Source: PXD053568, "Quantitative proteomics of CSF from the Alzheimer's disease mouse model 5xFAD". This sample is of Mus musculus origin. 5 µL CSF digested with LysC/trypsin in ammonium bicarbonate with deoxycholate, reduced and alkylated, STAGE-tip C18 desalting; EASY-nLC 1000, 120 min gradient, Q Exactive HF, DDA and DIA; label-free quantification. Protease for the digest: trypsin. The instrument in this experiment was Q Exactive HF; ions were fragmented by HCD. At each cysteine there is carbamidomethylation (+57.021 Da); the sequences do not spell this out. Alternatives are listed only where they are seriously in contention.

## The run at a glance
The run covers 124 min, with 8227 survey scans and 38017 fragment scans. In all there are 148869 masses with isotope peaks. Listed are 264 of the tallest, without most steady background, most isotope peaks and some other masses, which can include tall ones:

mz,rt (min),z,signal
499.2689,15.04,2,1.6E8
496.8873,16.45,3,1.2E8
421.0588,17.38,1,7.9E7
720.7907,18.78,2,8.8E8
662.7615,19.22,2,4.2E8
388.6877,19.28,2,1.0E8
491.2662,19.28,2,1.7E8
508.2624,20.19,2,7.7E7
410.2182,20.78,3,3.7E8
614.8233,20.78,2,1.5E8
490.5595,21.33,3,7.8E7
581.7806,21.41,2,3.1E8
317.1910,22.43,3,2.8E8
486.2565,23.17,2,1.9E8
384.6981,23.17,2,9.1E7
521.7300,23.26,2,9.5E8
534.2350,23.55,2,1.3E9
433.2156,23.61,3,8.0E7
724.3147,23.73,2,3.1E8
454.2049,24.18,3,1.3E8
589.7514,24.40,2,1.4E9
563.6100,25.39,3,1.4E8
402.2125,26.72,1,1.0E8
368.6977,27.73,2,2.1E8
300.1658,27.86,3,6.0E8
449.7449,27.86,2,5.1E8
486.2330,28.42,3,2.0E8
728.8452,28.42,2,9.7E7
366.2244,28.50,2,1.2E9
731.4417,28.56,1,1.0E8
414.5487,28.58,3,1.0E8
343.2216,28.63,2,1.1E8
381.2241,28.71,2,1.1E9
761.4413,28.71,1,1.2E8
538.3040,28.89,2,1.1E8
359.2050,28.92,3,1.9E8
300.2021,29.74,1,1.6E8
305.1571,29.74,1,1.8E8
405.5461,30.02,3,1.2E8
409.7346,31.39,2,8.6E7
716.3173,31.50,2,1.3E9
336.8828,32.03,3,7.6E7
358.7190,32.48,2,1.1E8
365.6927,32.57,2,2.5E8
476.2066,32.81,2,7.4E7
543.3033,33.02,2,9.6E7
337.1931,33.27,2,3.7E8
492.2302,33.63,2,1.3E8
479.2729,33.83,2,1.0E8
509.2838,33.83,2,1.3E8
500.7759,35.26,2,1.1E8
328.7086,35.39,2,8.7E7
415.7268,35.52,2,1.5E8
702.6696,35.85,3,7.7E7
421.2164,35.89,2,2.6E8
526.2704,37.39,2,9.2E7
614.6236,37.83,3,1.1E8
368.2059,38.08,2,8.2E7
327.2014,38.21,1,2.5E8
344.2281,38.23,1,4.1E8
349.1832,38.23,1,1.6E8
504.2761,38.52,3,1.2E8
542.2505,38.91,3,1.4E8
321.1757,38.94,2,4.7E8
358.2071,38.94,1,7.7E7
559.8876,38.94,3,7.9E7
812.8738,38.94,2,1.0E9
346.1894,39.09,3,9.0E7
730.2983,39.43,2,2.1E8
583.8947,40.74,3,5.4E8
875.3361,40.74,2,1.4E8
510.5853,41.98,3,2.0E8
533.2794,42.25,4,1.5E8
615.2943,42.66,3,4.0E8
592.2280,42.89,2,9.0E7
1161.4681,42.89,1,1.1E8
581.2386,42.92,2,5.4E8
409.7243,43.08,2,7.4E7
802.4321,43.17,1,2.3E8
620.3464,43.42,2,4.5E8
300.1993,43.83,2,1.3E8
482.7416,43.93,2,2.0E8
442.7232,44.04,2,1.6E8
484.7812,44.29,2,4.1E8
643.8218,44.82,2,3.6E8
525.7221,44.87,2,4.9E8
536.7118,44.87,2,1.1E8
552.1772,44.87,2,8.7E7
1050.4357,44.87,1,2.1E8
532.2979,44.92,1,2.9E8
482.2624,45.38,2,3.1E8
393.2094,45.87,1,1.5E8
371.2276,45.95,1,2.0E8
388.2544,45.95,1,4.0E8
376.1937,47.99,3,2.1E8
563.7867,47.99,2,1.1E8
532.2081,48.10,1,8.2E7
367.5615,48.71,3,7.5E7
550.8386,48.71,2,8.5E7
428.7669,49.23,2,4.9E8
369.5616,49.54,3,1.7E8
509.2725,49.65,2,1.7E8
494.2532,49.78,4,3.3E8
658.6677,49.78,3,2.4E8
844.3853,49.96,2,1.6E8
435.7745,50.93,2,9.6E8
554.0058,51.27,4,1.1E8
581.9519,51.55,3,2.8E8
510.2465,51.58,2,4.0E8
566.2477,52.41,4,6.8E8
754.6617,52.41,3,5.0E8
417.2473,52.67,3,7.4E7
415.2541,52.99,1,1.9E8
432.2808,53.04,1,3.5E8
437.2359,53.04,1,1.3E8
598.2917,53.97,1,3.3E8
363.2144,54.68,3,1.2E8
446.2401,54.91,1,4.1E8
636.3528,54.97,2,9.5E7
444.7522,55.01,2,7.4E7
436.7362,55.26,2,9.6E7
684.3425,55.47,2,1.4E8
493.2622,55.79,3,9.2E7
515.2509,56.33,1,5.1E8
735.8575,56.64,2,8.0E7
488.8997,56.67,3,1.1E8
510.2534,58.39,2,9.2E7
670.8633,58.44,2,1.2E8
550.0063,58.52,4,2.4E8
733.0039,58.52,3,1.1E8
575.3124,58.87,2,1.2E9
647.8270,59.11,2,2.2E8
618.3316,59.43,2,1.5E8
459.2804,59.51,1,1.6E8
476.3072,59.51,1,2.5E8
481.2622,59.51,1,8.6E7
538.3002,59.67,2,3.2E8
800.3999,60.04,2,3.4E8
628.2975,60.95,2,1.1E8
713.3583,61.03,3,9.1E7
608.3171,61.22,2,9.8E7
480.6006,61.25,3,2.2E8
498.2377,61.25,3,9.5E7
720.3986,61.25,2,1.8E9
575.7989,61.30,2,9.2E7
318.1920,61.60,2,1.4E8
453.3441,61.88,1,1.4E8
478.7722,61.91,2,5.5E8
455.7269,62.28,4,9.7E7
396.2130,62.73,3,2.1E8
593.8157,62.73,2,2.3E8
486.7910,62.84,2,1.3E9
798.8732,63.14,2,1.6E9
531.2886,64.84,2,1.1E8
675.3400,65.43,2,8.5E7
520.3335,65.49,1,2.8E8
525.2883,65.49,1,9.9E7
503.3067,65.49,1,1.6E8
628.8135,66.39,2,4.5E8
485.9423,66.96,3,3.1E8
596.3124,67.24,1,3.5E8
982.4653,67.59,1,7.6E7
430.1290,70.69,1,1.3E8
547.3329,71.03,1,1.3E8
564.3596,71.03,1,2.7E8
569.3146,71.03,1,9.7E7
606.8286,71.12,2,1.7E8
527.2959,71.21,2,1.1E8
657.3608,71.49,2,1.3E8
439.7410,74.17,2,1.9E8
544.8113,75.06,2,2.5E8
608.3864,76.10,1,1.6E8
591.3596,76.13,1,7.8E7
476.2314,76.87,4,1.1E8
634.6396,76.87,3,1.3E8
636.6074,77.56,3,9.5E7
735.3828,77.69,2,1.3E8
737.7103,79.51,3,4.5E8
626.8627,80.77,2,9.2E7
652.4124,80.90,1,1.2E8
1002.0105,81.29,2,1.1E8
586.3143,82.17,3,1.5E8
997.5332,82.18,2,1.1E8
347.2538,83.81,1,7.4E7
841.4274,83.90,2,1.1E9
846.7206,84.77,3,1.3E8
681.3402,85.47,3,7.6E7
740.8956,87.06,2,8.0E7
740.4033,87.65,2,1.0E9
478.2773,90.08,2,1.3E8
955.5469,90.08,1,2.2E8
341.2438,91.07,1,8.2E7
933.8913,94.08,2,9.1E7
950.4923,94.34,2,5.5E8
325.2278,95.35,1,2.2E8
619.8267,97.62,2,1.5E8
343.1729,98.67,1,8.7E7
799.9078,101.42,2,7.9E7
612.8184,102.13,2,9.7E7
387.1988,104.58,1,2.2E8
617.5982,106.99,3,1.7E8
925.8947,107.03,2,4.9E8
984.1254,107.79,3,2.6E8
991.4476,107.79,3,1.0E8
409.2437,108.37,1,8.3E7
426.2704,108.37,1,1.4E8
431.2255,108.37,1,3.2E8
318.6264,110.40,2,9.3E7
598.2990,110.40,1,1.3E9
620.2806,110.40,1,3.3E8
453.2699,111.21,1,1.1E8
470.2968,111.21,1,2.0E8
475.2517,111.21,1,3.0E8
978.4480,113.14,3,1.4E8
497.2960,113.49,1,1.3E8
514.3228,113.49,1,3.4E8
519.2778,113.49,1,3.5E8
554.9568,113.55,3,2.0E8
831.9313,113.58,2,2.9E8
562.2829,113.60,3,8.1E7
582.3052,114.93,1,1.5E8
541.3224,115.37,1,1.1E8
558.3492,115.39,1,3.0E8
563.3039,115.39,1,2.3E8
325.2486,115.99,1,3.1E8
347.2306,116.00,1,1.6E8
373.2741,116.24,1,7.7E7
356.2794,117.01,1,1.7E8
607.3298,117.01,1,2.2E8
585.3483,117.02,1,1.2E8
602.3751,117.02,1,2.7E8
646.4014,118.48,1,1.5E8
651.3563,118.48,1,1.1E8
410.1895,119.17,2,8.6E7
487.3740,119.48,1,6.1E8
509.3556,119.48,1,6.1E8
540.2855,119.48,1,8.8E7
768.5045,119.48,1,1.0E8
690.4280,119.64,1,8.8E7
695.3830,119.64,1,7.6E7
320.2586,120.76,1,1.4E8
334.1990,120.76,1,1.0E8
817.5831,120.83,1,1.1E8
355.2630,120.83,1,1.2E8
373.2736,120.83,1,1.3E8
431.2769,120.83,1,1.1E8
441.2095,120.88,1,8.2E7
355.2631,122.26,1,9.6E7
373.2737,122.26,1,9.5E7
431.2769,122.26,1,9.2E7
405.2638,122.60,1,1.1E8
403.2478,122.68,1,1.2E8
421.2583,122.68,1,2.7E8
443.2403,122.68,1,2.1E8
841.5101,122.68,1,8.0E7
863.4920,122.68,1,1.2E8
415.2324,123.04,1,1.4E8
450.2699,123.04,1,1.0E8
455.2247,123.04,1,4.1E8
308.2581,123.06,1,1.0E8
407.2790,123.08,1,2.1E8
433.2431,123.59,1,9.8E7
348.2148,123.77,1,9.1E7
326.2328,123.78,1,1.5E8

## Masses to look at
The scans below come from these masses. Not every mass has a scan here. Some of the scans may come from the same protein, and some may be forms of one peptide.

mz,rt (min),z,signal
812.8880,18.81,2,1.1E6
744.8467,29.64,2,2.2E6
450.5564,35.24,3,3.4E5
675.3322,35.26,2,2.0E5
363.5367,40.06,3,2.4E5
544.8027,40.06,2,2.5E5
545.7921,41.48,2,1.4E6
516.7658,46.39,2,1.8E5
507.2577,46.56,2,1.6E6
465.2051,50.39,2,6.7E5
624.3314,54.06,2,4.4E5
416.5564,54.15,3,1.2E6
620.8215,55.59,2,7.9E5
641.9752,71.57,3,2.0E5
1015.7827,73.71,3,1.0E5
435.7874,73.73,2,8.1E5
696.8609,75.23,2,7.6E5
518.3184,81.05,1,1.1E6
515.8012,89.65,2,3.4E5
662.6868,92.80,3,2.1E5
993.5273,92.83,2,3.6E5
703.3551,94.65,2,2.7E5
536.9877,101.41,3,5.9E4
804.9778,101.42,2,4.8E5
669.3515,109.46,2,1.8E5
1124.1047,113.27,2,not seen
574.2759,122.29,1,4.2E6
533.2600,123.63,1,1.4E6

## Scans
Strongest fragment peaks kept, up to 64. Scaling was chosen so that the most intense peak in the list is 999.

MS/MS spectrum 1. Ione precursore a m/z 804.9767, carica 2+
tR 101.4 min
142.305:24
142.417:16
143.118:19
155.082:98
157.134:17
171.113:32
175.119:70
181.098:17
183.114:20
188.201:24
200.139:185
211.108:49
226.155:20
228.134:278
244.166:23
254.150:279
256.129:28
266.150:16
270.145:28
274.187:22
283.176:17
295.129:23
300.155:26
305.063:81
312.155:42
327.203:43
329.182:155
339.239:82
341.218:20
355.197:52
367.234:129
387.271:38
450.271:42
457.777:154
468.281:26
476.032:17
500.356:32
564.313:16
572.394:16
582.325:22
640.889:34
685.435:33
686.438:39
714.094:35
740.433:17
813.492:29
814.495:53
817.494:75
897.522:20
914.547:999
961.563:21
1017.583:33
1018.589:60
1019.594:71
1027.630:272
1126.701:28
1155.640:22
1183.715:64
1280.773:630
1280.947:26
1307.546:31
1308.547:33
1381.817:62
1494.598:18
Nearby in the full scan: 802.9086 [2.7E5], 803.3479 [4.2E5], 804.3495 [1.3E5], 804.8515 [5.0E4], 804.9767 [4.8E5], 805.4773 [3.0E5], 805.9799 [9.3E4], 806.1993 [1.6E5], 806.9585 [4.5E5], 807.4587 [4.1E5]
ID: NITPGVLPPAYIVVR, probability 0.98
Ions assigned: 914.547 = y8, 1280.773 = y12, 254.150 = int(PGV), 228.134 = b2, 1027.630 = y9, 200.139 = a2, 329.182 = b3, 457.777 = y8 2+, 367.234 = int(PGVL), 155.082 = int(PG), 817.494 = y7, 175.119 = y1, 1183.715 = y11, 1381.817 = y13, 355.197 = int(TPGV), 211.108 = b2-NH3, 312.155 = b3-NH3, 640.889 = y12 2+, 1126.701 = y10, 256.129 = int(TPG), 274.187 = y2, 582.325 = b6, 897.522 = y8-NH3, 564.313 = b6-H2O, 266.150 = int(PPA)

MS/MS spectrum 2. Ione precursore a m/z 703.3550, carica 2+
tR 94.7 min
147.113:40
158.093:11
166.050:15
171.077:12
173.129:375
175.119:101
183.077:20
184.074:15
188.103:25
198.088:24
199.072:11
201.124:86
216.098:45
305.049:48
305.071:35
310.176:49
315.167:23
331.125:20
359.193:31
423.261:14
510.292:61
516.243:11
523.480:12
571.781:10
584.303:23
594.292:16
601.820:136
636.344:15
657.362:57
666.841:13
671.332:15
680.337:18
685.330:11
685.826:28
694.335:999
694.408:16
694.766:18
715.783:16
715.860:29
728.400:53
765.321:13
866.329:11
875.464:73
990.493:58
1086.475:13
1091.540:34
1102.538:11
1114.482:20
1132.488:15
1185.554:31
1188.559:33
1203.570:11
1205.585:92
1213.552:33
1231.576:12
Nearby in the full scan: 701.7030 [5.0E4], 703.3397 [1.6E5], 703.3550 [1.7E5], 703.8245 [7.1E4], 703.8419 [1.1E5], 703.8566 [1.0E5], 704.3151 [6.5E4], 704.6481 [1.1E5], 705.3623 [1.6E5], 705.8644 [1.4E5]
ID: SINTDFAFSLYK, probability 0.99
Ions assigned: 173.129 = a2, 1205.585 = y10, 201.124 = b2, 875.464 = y7, 510.292 = y4, 990.493 = y8, 657.362 = y5, 728.400 = y6, 310.176 = y2, 216.098 = int(NT), 147.113 = y1, 1091.540 = y9, 1188.559 = y10-NH3, 188.103 = int(NT-CO), 198.088 = int(NT-H2O), 315.167 = b3, 331.125 = int(NTD), 594.292 = y10-H2O 2+, 423.261 = y3

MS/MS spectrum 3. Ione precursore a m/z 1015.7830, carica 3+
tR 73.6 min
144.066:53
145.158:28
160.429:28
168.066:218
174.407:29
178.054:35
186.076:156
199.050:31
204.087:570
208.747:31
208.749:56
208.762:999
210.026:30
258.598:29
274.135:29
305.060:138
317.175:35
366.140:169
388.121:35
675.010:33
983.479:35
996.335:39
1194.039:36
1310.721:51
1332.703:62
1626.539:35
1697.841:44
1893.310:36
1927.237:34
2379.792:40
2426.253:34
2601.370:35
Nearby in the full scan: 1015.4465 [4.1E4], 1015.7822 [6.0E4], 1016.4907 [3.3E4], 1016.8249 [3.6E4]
ID: none found

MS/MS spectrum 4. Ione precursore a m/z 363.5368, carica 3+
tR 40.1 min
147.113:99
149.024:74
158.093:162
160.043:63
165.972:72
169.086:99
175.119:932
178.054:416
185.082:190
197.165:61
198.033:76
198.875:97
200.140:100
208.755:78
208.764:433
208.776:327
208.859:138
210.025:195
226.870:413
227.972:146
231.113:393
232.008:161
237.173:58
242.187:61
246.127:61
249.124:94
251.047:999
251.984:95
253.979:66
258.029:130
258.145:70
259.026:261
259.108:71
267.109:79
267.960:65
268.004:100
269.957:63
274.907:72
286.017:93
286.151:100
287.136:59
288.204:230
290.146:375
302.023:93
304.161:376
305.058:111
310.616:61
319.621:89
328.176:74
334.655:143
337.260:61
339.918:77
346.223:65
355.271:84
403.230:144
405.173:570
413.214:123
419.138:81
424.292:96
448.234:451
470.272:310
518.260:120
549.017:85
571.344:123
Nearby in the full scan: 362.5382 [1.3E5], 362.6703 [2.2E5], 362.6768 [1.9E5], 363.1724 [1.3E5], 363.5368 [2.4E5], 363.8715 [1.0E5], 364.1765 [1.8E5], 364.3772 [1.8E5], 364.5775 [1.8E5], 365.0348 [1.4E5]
ID: KLISELDDR, probability 0.99
Ions assigned: 175.119 = y1, 405.173 = y3, 290.146 = y2, 158.093 = y1-NH3, 571.344 = b5, 518.260 = y4, 424.292 = b4-H2O, 355.271 = b3, 337.260 = b3-H2O, 242.187 = b2

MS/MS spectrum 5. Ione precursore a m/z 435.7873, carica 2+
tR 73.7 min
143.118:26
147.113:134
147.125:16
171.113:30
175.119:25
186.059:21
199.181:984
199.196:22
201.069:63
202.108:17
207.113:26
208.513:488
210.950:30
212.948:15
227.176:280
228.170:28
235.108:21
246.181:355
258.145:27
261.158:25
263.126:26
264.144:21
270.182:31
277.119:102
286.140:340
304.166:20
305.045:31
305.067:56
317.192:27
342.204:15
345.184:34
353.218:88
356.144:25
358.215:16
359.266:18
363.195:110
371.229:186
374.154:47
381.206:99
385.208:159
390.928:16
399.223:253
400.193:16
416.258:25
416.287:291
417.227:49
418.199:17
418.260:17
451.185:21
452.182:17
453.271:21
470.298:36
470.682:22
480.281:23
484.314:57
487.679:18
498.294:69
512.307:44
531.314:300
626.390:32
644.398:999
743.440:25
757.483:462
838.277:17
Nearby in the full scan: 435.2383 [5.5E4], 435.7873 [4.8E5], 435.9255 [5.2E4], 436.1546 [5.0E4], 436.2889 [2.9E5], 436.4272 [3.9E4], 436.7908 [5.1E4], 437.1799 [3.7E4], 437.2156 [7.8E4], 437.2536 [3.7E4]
ID: ILIDGIVK, probability 0.99
Ions assigned: 644.398 = y6, 199.181 = a2, 757.483 = y7, 246.181 = y2, 286.140 = int(IDG), 531.314 = y5, 416.287 = y4, 227.176 = b2, 399.223 = int(LIDG), 385.208 = int(DGIV), 147.113 = y1, 484.314 = a5, 512.307 = b5, 626.390 = y6-H2O, 270.182 = int(GIV), 171.113 = int(GI), 228.170 = y2-H2O, 143.118 = int(GI-CO), 359.266 = y3, 342.204 = int(LID)

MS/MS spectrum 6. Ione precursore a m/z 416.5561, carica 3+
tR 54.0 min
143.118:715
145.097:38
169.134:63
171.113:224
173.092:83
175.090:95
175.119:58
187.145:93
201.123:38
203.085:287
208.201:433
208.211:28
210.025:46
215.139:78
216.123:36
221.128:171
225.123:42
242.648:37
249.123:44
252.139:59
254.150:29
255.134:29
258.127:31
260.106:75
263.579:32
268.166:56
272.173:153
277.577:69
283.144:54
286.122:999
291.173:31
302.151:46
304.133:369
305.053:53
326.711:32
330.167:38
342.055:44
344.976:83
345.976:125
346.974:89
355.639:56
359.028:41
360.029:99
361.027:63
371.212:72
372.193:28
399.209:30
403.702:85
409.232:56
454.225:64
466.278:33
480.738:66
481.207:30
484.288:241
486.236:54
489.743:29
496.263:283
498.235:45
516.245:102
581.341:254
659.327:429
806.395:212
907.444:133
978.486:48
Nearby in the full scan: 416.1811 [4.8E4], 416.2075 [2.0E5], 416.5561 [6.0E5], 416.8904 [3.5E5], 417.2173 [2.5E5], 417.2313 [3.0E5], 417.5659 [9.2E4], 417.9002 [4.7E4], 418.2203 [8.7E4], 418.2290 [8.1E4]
ID: GIVATFYSHPR, probability 0.99
Ions assigned: 143.118 = a2, 659.327 = y5, 496.263 = y4, 171.113 = b2, 806.395 = y6, 272.173 = y2, 907.444 = y7, 403.702 = y6 2+, 480.738 = y8-H2O 2+, 454.225 = y7 2+, 175.119 = y1, 409.232 = y3, 978.486 = y8, 330.167 = y5 2+, 489.743 = y8 2+

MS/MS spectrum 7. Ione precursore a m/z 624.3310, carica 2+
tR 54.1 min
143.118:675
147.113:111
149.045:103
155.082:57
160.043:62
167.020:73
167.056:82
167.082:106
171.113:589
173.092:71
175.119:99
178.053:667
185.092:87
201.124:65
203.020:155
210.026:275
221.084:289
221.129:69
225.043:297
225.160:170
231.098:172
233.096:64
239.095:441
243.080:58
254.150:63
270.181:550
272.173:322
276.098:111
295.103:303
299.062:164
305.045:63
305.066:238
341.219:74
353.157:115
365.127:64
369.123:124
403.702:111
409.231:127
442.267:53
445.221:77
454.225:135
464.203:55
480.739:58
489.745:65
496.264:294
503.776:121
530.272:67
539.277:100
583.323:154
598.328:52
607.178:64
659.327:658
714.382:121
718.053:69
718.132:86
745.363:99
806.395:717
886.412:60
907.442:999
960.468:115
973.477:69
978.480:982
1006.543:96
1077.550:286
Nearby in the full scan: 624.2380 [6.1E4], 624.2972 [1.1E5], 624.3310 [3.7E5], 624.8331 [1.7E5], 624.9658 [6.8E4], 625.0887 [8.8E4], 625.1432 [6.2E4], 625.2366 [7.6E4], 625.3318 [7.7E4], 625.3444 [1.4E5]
Same neutral mass as scan 6, at another charge and at about the same time. Recurring here: that scan's y4, y5, y6, y6 2+, y7, y7 2+, y8 and y8 2+.
ID: GIVATFYSHPR, probability 0.99
Ions assigned: 907.442 = y7, 978.480 = y8, 806.395 = y6, 143.118 = a2, 659.327 = y5, 171.113 = b2, 270.181 = b3, 272.173 = y2, 496.264 = y4, 1077.550 = y9, 454.225 = y7 2+, 409.231 = y3, 960.468 = y8-H2O, 403.702 = y6 2+, 539.277 = y9 2+, 175.119 = y1, 445.221 = y7-H2O 2+, 341.219 = b4, 173.092 = int(AT), 530.272 = y9-H2O 2+, 489.745 = y8 2+, 480.739 = y8-H2O 2+, 155.082 = int(AT-H2O), 442.267 = b5

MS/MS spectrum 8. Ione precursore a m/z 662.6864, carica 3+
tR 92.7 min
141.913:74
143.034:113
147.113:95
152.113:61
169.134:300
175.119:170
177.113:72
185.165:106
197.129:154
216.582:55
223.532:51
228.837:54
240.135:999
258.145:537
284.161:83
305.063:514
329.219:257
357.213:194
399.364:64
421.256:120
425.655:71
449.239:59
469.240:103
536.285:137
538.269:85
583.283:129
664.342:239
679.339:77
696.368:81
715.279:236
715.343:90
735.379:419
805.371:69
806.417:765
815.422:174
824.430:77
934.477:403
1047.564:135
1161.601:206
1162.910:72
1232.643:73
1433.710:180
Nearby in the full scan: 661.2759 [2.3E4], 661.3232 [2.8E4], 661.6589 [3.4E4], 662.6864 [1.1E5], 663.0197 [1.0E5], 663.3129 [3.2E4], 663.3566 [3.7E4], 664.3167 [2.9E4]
ID: GSLVPVSNANLQAAQDFVR, probability 0.99
Ions assigned: 240.135 = b3-H2O, 806.417 = y7, 258.145 = b3, 735.379 = y6, 934.477 = y8, 169.134 = int(VP-CO), 329.219 = a4, 664.342 = y5, 1161.601 = y10, 357.213 = b4, 1433.710 = y13, 815.422 = y15 2+, 175.119 = y1, 197.129 = int(VP), 536.285 = y4, 1047.564 = y9, 583.283 = int(PVSNAN), 421.256 = y3, 469.240 = int(PVSNA), 284.161 = int(PVS), 1232.643 = y11

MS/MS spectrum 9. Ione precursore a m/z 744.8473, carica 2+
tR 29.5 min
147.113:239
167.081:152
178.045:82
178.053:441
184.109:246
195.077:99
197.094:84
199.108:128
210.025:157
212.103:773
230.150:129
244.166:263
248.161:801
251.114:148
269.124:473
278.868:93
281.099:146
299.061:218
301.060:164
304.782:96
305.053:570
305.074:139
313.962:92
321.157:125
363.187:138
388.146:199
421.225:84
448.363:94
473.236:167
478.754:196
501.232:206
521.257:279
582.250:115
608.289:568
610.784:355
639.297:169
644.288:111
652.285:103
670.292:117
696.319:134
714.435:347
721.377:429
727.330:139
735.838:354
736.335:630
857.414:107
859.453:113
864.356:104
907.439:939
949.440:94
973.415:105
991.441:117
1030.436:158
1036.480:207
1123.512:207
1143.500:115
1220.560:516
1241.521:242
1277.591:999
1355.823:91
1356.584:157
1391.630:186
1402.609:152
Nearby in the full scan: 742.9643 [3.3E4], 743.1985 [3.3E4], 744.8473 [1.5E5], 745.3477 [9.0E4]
ID: PNGPSEGELSGTDTK, probability 0.99
Ions assigned: 1277.591 = y13, 907.439 = y9, 248.161 = y2, 212.103 = b2, 736.335 = prec-NH3 2+, 608.289 = y6, 1220.560 = y12, 269.124 = b3, 721.377 = y7, 610.784 = y12 2+, 735.838 = prec-H2O 2+, 521.257 = y5, 184.109 = a2, 1241.521 = b13, 147.113 = y1, 1123.512 = y11, 1036.480 = y10, 1391.630 = y14, 639.297 = y13 2+, 251.114 = b3-H2O, 363.187 = y3, 696.319 = y14 2+, 230.150 = y2-H2O, 582.250 = b6, 195.077 = b2-NH3

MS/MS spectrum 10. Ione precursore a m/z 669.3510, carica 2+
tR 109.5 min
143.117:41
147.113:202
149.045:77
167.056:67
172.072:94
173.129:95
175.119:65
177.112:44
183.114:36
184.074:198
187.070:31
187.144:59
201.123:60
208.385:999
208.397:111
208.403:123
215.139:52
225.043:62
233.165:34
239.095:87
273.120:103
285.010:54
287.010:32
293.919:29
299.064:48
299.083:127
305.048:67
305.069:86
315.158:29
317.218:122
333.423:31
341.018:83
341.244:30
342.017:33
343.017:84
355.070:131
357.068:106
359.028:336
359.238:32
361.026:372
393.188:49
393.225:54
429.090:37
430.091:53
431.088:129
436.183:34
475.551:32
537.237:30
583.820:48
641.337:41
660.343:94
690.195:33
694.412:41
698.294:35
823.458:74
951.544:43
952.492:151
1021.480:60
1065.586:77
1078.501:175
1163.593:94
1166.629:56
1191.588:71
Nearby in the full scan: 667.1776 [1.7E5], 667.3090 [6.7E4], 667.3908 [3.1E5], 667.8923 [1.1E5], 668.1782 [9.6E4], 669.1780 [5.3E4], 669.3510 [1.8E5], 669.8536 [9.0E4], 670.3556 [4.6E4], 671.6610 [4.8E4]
ID: GNTLEEILEGLK with a sodium ion in place of a proton (+21.982 Da) (unlocalised), probability 0.90
Ions assigned: 147.113 = y1, 1078.501 = b10, 952.492 = y8, 317.218 = y3, 273.120 = b3, 1163.593 = a11, 660.343 = prec-H2O 2+, 172.072 = b2, 1065.586 = y9, 823.458 = y7, 1191.588 = b11, 1021.480 = b9, 1166.629 = y10, 583.820 = y10 2+, 694.412 = y6

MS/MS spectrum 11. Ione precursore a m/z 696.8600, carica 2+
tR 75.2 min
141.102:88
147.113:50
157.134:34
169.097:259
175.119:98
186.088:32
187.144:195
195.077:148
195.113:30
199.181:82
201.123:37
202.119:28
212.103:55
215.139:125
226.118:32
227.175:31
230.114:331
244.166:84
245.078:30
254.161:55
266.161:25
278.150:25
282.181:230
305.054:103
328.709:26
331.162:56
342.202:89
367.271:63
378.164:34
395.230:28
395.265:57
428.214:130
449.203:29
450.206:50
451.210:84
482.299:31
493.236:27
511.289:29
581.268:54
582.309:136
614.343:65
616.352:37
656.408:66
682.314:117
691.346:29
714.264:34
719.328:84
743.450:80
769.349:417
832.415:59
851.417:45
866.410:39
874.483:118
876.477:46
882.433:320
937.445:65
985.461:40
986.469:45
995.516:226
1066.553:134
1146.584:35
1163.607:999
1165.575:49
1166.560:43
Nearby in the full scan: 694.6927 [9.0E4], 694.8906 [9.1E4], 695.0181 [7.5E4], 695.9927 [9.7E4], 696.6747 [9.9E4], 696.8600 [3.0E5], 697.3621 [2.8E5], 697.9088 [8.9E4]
ID: TQPALLSTFSGDR, probability 0.99
Ions assigned: 1163.607 = y11, 769.349 = y7, 230.114 = b2, 882.433 = y8, 169.097 = int(PA), 282.181 = int(PAL), 995.516 = y9, 582.309 = y11 2+, 1066.553 = y10, 682.314 = y6, 175.119 = y1, 141.102 = int(PA-CO), 199.181 = int(LL-CO), 395.265 = int(PALL), 212.103 = b2-H2O, 581.268 = y5, 201.123 = int(LS), 1146.584 = y11-NH3, 226.118 = int(QP), 482.299 = int(PALLS), 227.175 = int(LL), 511.289 = b5, 202.119 = a2

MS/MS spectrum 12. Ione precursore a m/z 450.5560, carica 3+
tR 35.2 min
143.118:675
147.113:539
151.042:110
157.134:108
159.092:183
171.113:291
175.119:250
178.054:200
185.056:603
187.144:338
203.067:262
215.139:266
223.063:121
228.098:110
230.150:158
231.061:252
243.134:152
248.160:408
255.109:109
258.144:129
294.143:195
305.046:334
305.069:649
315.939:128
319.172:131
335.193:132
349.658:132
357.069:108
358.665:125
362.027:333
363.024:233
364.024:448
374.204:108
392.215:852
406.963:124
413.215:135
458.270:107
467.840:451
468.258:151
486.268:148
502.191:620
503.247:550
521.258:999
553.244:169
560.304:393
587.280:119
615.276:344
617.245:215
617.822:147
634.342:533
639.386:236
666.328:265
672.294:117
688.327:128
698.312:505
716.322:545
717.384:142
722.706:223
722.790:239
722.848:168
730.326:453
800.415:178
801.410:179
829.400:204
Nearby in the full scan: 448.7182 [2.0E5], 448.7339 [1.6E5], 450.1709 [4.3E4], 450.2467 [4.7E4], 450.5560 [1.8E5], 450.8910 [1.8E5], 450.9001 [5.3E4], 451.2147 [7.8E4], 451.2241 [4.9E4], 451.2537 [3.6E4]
ID: DDDRITLEGSTK, probability 0.99
Ions assigned: 521.258 = y5, 392.215 = y4, 502.191 = b4, 503.247 = y5-H2O, 716.322 = b6, 147.113 = y1, 634.342 = y6, 698.312 = b6-H2O, 248.160 = y2, 560.304 = y10 2+, 615.276 = b5, 187.144 = int(IT-CO), 215.139 = int(IT), 203.067 = a2, 231.061 = b2, 829.400 = b7, 801.410 = a7, 230.150 = y2-H2O, 243.134 = int(LE), 486.268 = int(DRIT), 617.822 = y11 2+, 717.384 = y7-H2O, 349.658 = b6-H2O 2+, 335.193 = y3, 688.327 = a6, 358.665 = b6 2+, 587.280 = a5, 374.204 = y4-H2O

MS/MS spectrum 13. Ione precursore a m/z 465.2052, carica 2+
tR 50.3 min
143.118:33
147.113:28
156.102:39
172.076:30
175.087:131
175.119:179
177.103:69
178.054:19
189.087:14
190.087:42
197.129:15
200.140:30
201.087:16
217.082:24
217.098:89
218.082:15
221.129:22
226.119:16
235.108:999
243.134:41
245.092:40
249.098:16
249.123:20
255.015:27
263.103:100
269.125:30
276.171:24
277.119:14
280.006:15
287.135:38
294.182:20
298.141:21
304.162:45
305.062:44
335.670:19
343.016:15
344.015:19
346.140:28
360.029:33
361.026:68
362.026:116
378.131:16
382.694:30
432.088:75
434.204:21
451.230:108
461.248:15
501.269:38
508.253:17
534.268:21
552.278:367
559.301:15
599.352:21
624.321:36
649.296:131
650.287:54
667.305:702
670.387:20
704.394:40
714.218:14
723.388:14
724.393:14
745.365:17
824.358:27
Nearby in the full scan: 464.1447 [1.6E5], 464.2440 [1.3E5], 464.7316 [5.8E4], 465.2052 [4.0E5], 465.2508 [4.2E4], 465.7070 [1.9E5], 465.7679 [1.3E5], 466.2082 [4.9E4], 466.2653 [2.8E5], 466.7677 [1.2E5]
ID: DFDTFER, probability 0.99
Ions assigned: 235.108 = a2, 667.305 = y5, 552.278 = y4, 175.119 = y1, 649.296 = y5-H2O, 451.230 = y3, 263.103 = b2, 304.162 = y2, 245.092 = b2-H2O, 287.135 = y2-NH3, 217.082 = int(DT), 221.129 = int(TF-CO), 534.268 = y4-H2O, 434.204 = y3-NH3, 249.123 = int(TF), 378.131 = b3, 277.119 = int(FE), 189.087 = int(DT-CO)

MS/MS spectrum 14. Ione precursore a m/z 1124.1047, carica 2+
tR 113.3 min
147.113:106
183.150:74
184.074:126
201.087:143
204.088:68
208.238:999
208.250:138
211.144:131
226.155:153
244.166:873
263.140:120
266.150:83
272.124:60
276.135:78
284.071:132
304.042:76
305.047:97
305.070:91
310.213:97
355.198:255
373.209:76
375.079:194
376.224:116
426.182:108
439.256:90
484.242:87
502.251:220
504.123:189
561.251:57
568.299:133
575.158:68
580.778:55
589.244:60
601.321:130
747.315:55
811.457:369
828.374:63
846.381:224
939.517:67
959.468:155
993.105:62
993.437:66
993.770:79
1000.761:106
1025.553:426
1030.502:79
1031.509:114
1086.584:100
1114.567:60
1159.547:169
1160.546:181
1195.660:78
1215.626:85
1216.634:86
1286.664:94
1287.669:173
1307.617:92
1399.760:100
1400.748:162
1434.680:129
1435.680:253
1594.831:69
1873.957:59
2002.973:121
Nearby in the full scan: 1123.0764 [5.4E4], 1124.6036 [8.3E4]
ID: VYIIYGNDLGLPPIDLDLDK via the M+1 peak, probability 0.80
Ions assigned: 1025.553 = y9, 263.140 = b2, 376.224 = b3, 147.113 = y1, 1195.660 = y11, 1594.831 = y15

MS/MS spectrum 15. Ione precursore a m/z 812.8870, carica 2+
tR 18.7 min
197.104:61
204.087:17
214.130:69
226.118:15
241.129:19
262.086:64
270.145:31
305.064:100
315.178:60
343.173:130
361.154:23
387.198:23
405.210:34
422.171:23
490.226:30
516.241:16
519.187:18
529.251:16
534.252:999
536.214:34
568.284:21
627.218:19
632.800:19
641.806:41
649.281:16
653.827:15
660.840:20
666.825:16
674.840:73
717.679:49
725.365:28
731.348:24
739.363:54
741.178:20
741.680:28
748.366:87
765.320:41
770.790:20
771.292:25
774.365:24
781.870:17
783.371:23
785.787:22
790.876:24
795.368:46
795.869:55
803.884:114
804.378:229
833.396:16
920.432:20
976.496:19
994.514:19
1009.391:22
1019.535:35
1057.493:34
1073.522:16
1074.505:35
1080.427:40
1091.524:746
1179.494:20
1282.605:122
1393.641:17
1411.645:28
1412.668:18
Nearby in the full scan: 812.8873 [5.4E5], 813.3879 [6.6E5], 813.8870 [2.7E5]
ID: no peptide assigned

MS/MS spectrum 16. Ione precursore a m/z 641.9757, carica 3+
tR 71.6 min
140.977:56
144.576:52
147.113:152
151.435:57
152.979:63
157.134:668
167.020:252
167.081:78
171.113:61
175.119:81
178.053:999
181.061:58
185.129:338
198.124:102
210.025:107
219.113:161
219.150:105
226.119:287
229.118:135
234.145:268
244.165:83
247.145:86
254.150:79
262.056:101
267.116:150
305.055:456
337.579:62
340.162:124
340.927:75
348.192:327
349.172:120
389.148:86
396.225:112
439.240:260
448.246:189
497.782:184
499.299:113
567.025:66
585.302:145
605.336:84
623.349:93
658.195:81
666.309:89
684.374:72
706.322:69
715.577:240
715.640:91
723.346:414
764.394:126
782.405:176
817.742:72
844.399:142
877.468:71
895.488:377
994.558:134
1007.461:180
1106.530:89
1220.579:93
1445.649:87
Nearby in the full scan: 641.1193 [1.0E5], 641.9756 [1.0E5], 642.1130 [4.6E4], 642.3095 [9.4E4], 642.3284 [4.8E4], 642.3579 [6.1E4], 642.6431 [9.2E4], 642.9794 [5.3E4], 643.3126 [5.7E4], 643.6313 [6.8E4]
ID: AIYMPQNVYCVHVDSK, probability 0.99
Ions assigned: 157.134 = a2, 723.346 = y12 2+, 185.129 = b2, 348.192 = b3, 234.145 = y2, 1007.461 = y8, 147.113 = y1, 585.302 = y5, 844.399 = y7, 340.162 = int(PQN), 349.172 = y3, 1220.579 = y10, 666.309 = y11-NH3 2+, 1106.530 = y9, 684.374 = y6

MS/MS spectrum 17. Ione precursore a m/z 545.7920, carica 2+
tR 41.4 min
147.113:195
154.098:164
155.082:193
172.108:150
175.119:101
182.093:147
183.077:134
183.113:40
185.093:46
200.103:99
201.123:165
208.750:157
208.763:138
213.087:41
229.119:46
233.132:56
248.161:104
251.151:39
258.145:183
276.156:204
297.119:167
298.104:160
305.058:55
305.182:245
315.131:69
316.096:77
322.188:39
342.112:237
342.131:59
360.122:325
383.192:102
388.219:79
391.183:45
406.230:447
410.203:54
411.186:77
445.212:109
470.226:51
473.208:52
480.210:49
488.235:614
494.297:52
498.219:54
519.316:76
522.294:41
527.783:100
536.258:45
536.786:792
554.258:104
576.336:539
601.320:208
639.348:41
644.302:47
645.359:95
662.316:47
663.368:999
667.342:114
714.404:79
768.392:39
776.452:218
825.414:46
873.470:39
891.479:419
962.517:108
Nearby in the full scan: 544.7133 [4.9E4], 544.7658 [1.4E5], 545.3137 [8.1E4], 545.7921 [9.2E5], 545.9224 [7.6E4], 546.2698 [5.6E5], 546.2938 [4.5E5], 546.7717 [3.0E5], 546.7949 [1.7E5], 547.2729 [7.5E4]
ID: QADLSGITGTK, probability 0.99
Ions assigned: 663.368 = y7, 536.786 = prec-H2O 2+, 576.336 = y6, 406.230 = y4, 891.479 = y9, 305.182 = y3, 776.452 = y8, 147.113 = y1, 258.145 = int(LSG), 297.119 = b3-H2O, 201.123 = int(LS), 298.104 = b3-NH3, 172.108 = a2, 182.093 = b2-H2O, 183.077 = b2-NH3, 667.342 = b7-H2O, 962.517 = y10, 248.161 = y2, 554.258 = b6-H2O, 200.103 = b2, 645.359 = y7-H2O, 388.219 = y4-H2O, 411.186 = b4-NH3, 519.316 = y5, 315.131 = b3, 498.219 = b5-NH3, 410.203 = b4-H2O, 825.414 = b9-H2O, 229.119 = int(DL), 183.113 = int(LS-H2O), 873.470 = y9-H2O, 768.392 = b8-H2O
Further peaks fit a co-eluting peptide: ETM[Oxidation]IIPDEK (2+, m/z 546.27): 276.156 = y2, 391.183 = y3, 488.235 = y4, 601.320 = y5, 714.404 = y6

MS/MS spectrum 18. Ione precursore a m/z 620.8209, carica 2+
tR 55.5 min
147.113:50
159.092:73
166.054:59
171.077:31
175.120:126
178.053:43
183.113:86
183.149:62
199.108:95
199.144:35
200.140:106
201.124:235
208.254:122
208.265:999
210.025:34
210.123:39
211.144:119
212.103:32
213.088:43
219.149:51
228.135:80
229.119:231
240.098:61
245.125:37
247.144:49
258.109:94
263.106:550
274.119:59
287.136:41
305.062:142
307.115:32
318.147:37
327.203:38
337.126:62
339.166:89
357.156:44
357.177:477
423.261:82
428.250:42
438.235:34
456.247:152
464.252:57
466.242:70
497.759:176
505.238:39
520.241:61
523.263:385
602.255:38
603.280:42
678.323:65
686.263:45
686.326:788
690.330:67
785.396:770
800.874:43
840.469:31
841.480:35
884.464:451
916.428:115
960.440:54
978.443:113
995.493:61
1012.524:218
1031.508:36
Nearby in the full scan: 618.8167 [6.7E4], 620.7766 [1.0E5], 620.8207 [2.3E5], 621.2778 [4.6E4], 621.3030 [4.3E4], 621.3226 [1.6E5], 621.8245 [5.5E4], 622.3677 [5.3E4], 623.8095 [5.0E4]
ID: VEQVVYGGFSR, probability 0.99
Ions assigned: 686.326 = y6, 785.396 = y7, 357.177 = b3, 884.464 = y8, 523.263 = y5, 201.124 = a2, 229.119 = b2, 1012.524 = y9, 497.759 = y9-H2O 2+, 456.247 = b4, 175.120 = y1, 200.140 = int(QV-CO), 258.109 = int(EQ), 339.166 = b3-H2O, 228.135 = int(QV), 466.242 = y4, 240.098 = int(EQ-H2O), 995.493 = y9-NH3, 428.250 = a4, 327.203 = int(QVV), 245.125 = y2-NH3, 199.144 = int(VV), 438.235 = b4-H2O

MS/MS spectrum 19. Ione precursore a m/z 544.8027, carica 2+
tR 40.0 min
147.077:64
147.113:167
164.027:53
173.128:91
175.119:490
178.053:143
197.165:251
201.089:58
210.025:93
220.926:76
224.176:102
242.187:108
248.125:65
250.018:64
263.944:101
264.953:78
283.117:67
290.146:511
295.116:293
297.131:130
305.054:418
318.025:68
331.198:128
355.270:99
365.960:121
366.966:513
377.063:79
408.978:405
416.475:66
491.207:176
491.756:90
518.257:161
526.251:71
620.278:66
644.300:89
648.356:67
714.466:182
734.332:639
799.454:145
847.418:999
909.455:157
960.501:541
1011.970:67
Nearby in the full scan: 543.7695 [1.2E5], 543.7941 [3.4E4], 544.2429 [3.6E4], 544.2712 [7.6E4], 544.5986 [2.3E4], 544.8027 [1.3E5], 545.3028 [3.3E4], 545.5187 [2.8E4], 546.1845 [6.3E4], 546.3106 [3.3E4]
Same neutral mass as scan 4, in a different charge state and at about the same time. The peaks in common include that scan's b2, b3, y1, y2 and y4.
ID: KLISELDDR, probability 0.99
Ions assigned: 847.418 = y7, 734.332 = y6, 960.501 = y8, 290.146 = y2, 175.119 = y1, 518.257 = y4, 799.454 = b7, 242.187 = b2, 224.176 = b2-H2O, 355.270 = b3

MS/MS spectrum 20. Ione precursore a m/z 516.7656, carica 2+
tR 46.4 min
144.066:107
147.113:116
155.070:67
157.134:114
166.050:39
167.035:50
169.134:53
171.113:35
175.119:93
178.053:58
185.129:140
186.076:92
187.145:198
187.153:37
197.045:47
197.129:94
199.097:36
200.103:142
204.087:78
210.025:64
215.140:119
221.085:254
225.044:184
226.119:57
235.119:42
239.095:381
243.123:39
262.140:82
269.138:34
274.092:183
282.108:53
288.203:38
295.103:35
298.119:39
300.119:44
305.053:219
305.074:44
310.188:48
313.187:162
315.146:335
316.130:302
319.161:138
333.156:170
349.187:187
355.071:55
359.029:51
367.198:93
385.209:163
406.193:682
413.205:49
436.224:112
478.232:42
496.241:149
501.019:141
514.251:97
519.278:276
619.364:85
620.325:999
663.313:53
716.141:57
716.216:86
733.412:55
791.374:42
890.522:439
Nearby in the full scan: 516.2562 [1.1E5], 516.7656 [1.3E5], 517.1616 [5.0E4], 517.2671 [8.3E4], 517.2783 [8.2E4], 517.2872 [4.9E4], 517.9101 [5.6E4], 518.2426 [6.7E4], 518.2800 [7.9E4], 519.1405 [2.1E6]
ID: [Gln->pyro-Glu]-QSTITISGDK, probability 0.99
Ions assigned: 620.325 = y6, 406.193 = y4, 519.278 = y5, 385.209 = a4, 496.241 = b5-H2O, 319.161 = y3, 147.113 = y1, 514.251 = b5, 262.140 = y2, 733.412 = y7, 282.108 = b3-H2O, 413.205 = b4, 300.119 = b3

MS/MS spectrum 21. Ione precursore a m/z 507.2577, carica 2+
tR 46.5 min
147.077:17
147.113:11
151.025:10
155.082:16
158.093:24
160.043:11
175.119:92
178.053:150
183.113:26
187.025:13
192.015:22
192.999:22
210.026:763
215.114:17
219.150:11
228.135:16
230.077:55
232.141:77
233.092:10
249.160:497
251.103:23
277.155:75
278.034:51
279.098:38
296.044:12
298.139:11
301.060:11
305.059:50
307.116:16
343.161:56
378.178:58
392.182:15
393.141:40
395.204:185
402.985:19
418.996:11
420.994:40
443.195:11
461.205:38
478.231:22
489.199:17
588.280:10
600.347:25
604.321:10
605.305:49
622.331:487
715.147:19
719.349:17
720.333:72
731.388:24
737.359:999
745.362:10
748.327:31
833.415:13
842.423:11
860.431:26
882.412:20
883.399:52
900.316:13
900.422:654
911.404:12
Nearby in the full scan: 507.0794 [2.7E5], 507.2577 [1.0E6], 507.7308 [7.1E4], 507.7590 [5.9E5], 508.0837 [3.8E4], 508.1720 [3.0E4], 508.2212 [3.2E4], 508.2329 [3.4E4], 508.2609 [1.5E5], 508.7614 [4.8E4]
ID: IYDNLYGR, probability 0.99
Ions assigned: 737.359 = y6, 900.422 = y7, 249.160 = a2, 622.331 = y5, 395.204 = y3, 175.119 = y1, 232.141 = y2, 277.155 = b2, 720.333 = y6-NH3, 378.178 = y3-NH3, 343.161 = int(DNL), 230.077 = int(DN), 883.399 = y7-NH3, 605.305 = y5-NH3, 393.141 = int(YDN), 279.098 = int(YD), 158.093 = y1-NH3, 251.103 = int(YD-CO), 882.412 = y7-H2O, 719.349 = y6-H2O, 489.199 = b4-NH3, 215.114 = y2-NH3, 228.135 = int(NL), 392.182 = b3

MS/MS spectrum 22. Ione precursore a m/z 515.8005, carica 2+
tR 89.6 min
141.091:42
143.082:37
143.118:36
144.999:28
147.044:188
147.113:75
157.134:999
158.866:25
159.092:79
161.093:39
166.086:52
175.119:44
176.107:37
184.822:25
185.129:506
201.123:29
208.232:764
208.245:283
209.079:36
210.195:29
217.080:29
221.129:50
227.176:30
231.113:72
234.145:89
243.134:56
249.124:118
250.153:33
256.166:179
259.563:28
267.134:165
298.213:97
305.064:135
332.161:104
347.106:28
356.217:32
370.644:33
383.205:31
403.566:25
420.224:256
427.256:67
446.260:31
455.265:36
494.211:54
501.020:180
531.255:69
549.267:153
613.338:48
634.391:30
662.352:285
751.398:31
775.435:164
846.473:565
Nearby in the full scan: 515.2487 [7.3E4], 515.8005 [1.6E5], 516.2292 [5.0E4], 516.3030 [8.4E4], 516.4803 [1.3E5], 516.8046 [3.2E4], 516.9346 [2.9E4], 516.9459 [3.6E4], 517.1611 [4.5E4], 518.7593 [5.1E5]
ID: AIALLEWSK, probability 0.99
Ions assigned: 157.134 = a2, 846.473 = y7, 185.129 = b2, 662.352 = y5, 420.224 = y3, 256.166 = b3, 775.435 = y6, 549.267 = y4, 298.213 = int(IAL), 234.145 = y2, 159.092 = immonium W, 147.113 = y1, 531.255 = y4-H2O, 427.256 = int(ALLE), 243.134 = int(LE), 356.217 = int(LLE), 227.176 = int(LL)

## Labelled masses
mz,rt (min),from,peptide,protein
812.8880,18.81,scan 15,unknown,-
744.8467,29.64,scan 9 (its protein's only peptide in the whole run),PNGPSEGELSGTDTK,Wfdc2 (rests on one peptide)
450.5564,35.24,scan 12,DDDRITLEGSTK,Scn4b
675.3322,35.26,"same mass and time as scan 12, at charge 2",DDDRITLEGSTK,Scn4b
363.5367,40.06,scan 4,KLISELDDR,Serpina3m
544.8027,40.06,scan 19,KLISELDDR,Serpina3m
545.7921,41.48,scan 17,QADLSGITGTK,Serpina3m (or a close relative)
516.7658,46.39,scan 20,[Gln->pyro-Glu]-QSTITISGDK,Gpld1
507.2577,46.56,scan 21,IYDNLYGR,Gpld1
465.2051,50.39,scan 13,DFDTFER,Gcnt2
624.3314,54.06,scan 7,GIVATFYSHPR,Gpld1
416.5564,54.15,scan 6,GIVATFYSHPR,Gpld1
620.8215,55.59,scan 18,VEQVVYGGFSR,Gcnt2
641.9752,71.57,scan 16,AIYMPQNVYCVHVDSK,Gcnt2
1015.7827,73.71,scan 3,unknown,-
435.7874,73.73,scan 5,ILIDGIVK,Scn4b
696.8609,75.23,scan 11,TQPALLSTFSGDR,Gpld1
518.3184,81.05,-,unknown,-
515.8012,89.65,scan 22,AIALLEWSK,Gcnt2
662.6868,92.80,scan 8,GSLVPVSNANLQAAQDFVR,a variant or close relative of Itih1
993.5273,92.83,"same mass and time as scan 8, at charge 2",GSLVPVSNANLQAAQDFVR,a variant or close relative of Itih1
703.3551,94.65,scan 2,SINTDFAFSLYK,Serpina3m (or a close relative)
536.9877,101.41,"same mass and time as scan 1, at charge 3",NITPGVLPPAYIVVR,Gcnt2
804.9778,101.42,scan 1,NITPGVLPPAYIVVR,Gcnt2
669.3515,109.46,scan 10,GNTLEEILEGLK with a sodium ion in place of a proton (+21.982 Da); the site is not settled,Serpina3m (or a close relative)
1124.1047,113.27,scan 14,VYIIYGNDLGLPPIDLDLDK via the M+1 peak (uncertain),"Gpld1 (or a close relative), if the peptide is right"
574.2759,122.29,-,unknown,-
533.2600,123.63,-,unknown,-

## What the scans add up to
- Scans 1, 13, 16, 18 and 22: 5 peptides of Glucosaminyl (N-acetyl) transferase 2 (I blood group) (Gcnt2, Q7TPQ8). These scans cover residues 104-110, 114-129, 154-164, 212-226 and 281-289 of its 401 residues.
- Scans 2, 4, 10, 17 and 19: 4 peptides of Serine protease inhibitor A3M (Serpina3m, Q03734). These scans cover residues 49-60, 91-102, 192-200 and 338-348 of its 418 residues. 3 of the peptides could also come from a close relative.
- Scans 5 and 12: 2 peptides of Sodium channel regulatory subunit beta-4 (Scn4b, Q7M729). These scans cover residues 78-85 and 97-108 of its 228 residues.
- Scans 6, 7, 11, 20 and 21: 4 peptides of Phosphatidylinositol-glycan-specific phospholipase D (Gpld1, O70362). These scans cover residues 188-195, 540-550, 629-638 and 698-710 of its 837 residues. Scan 14 may belong here too.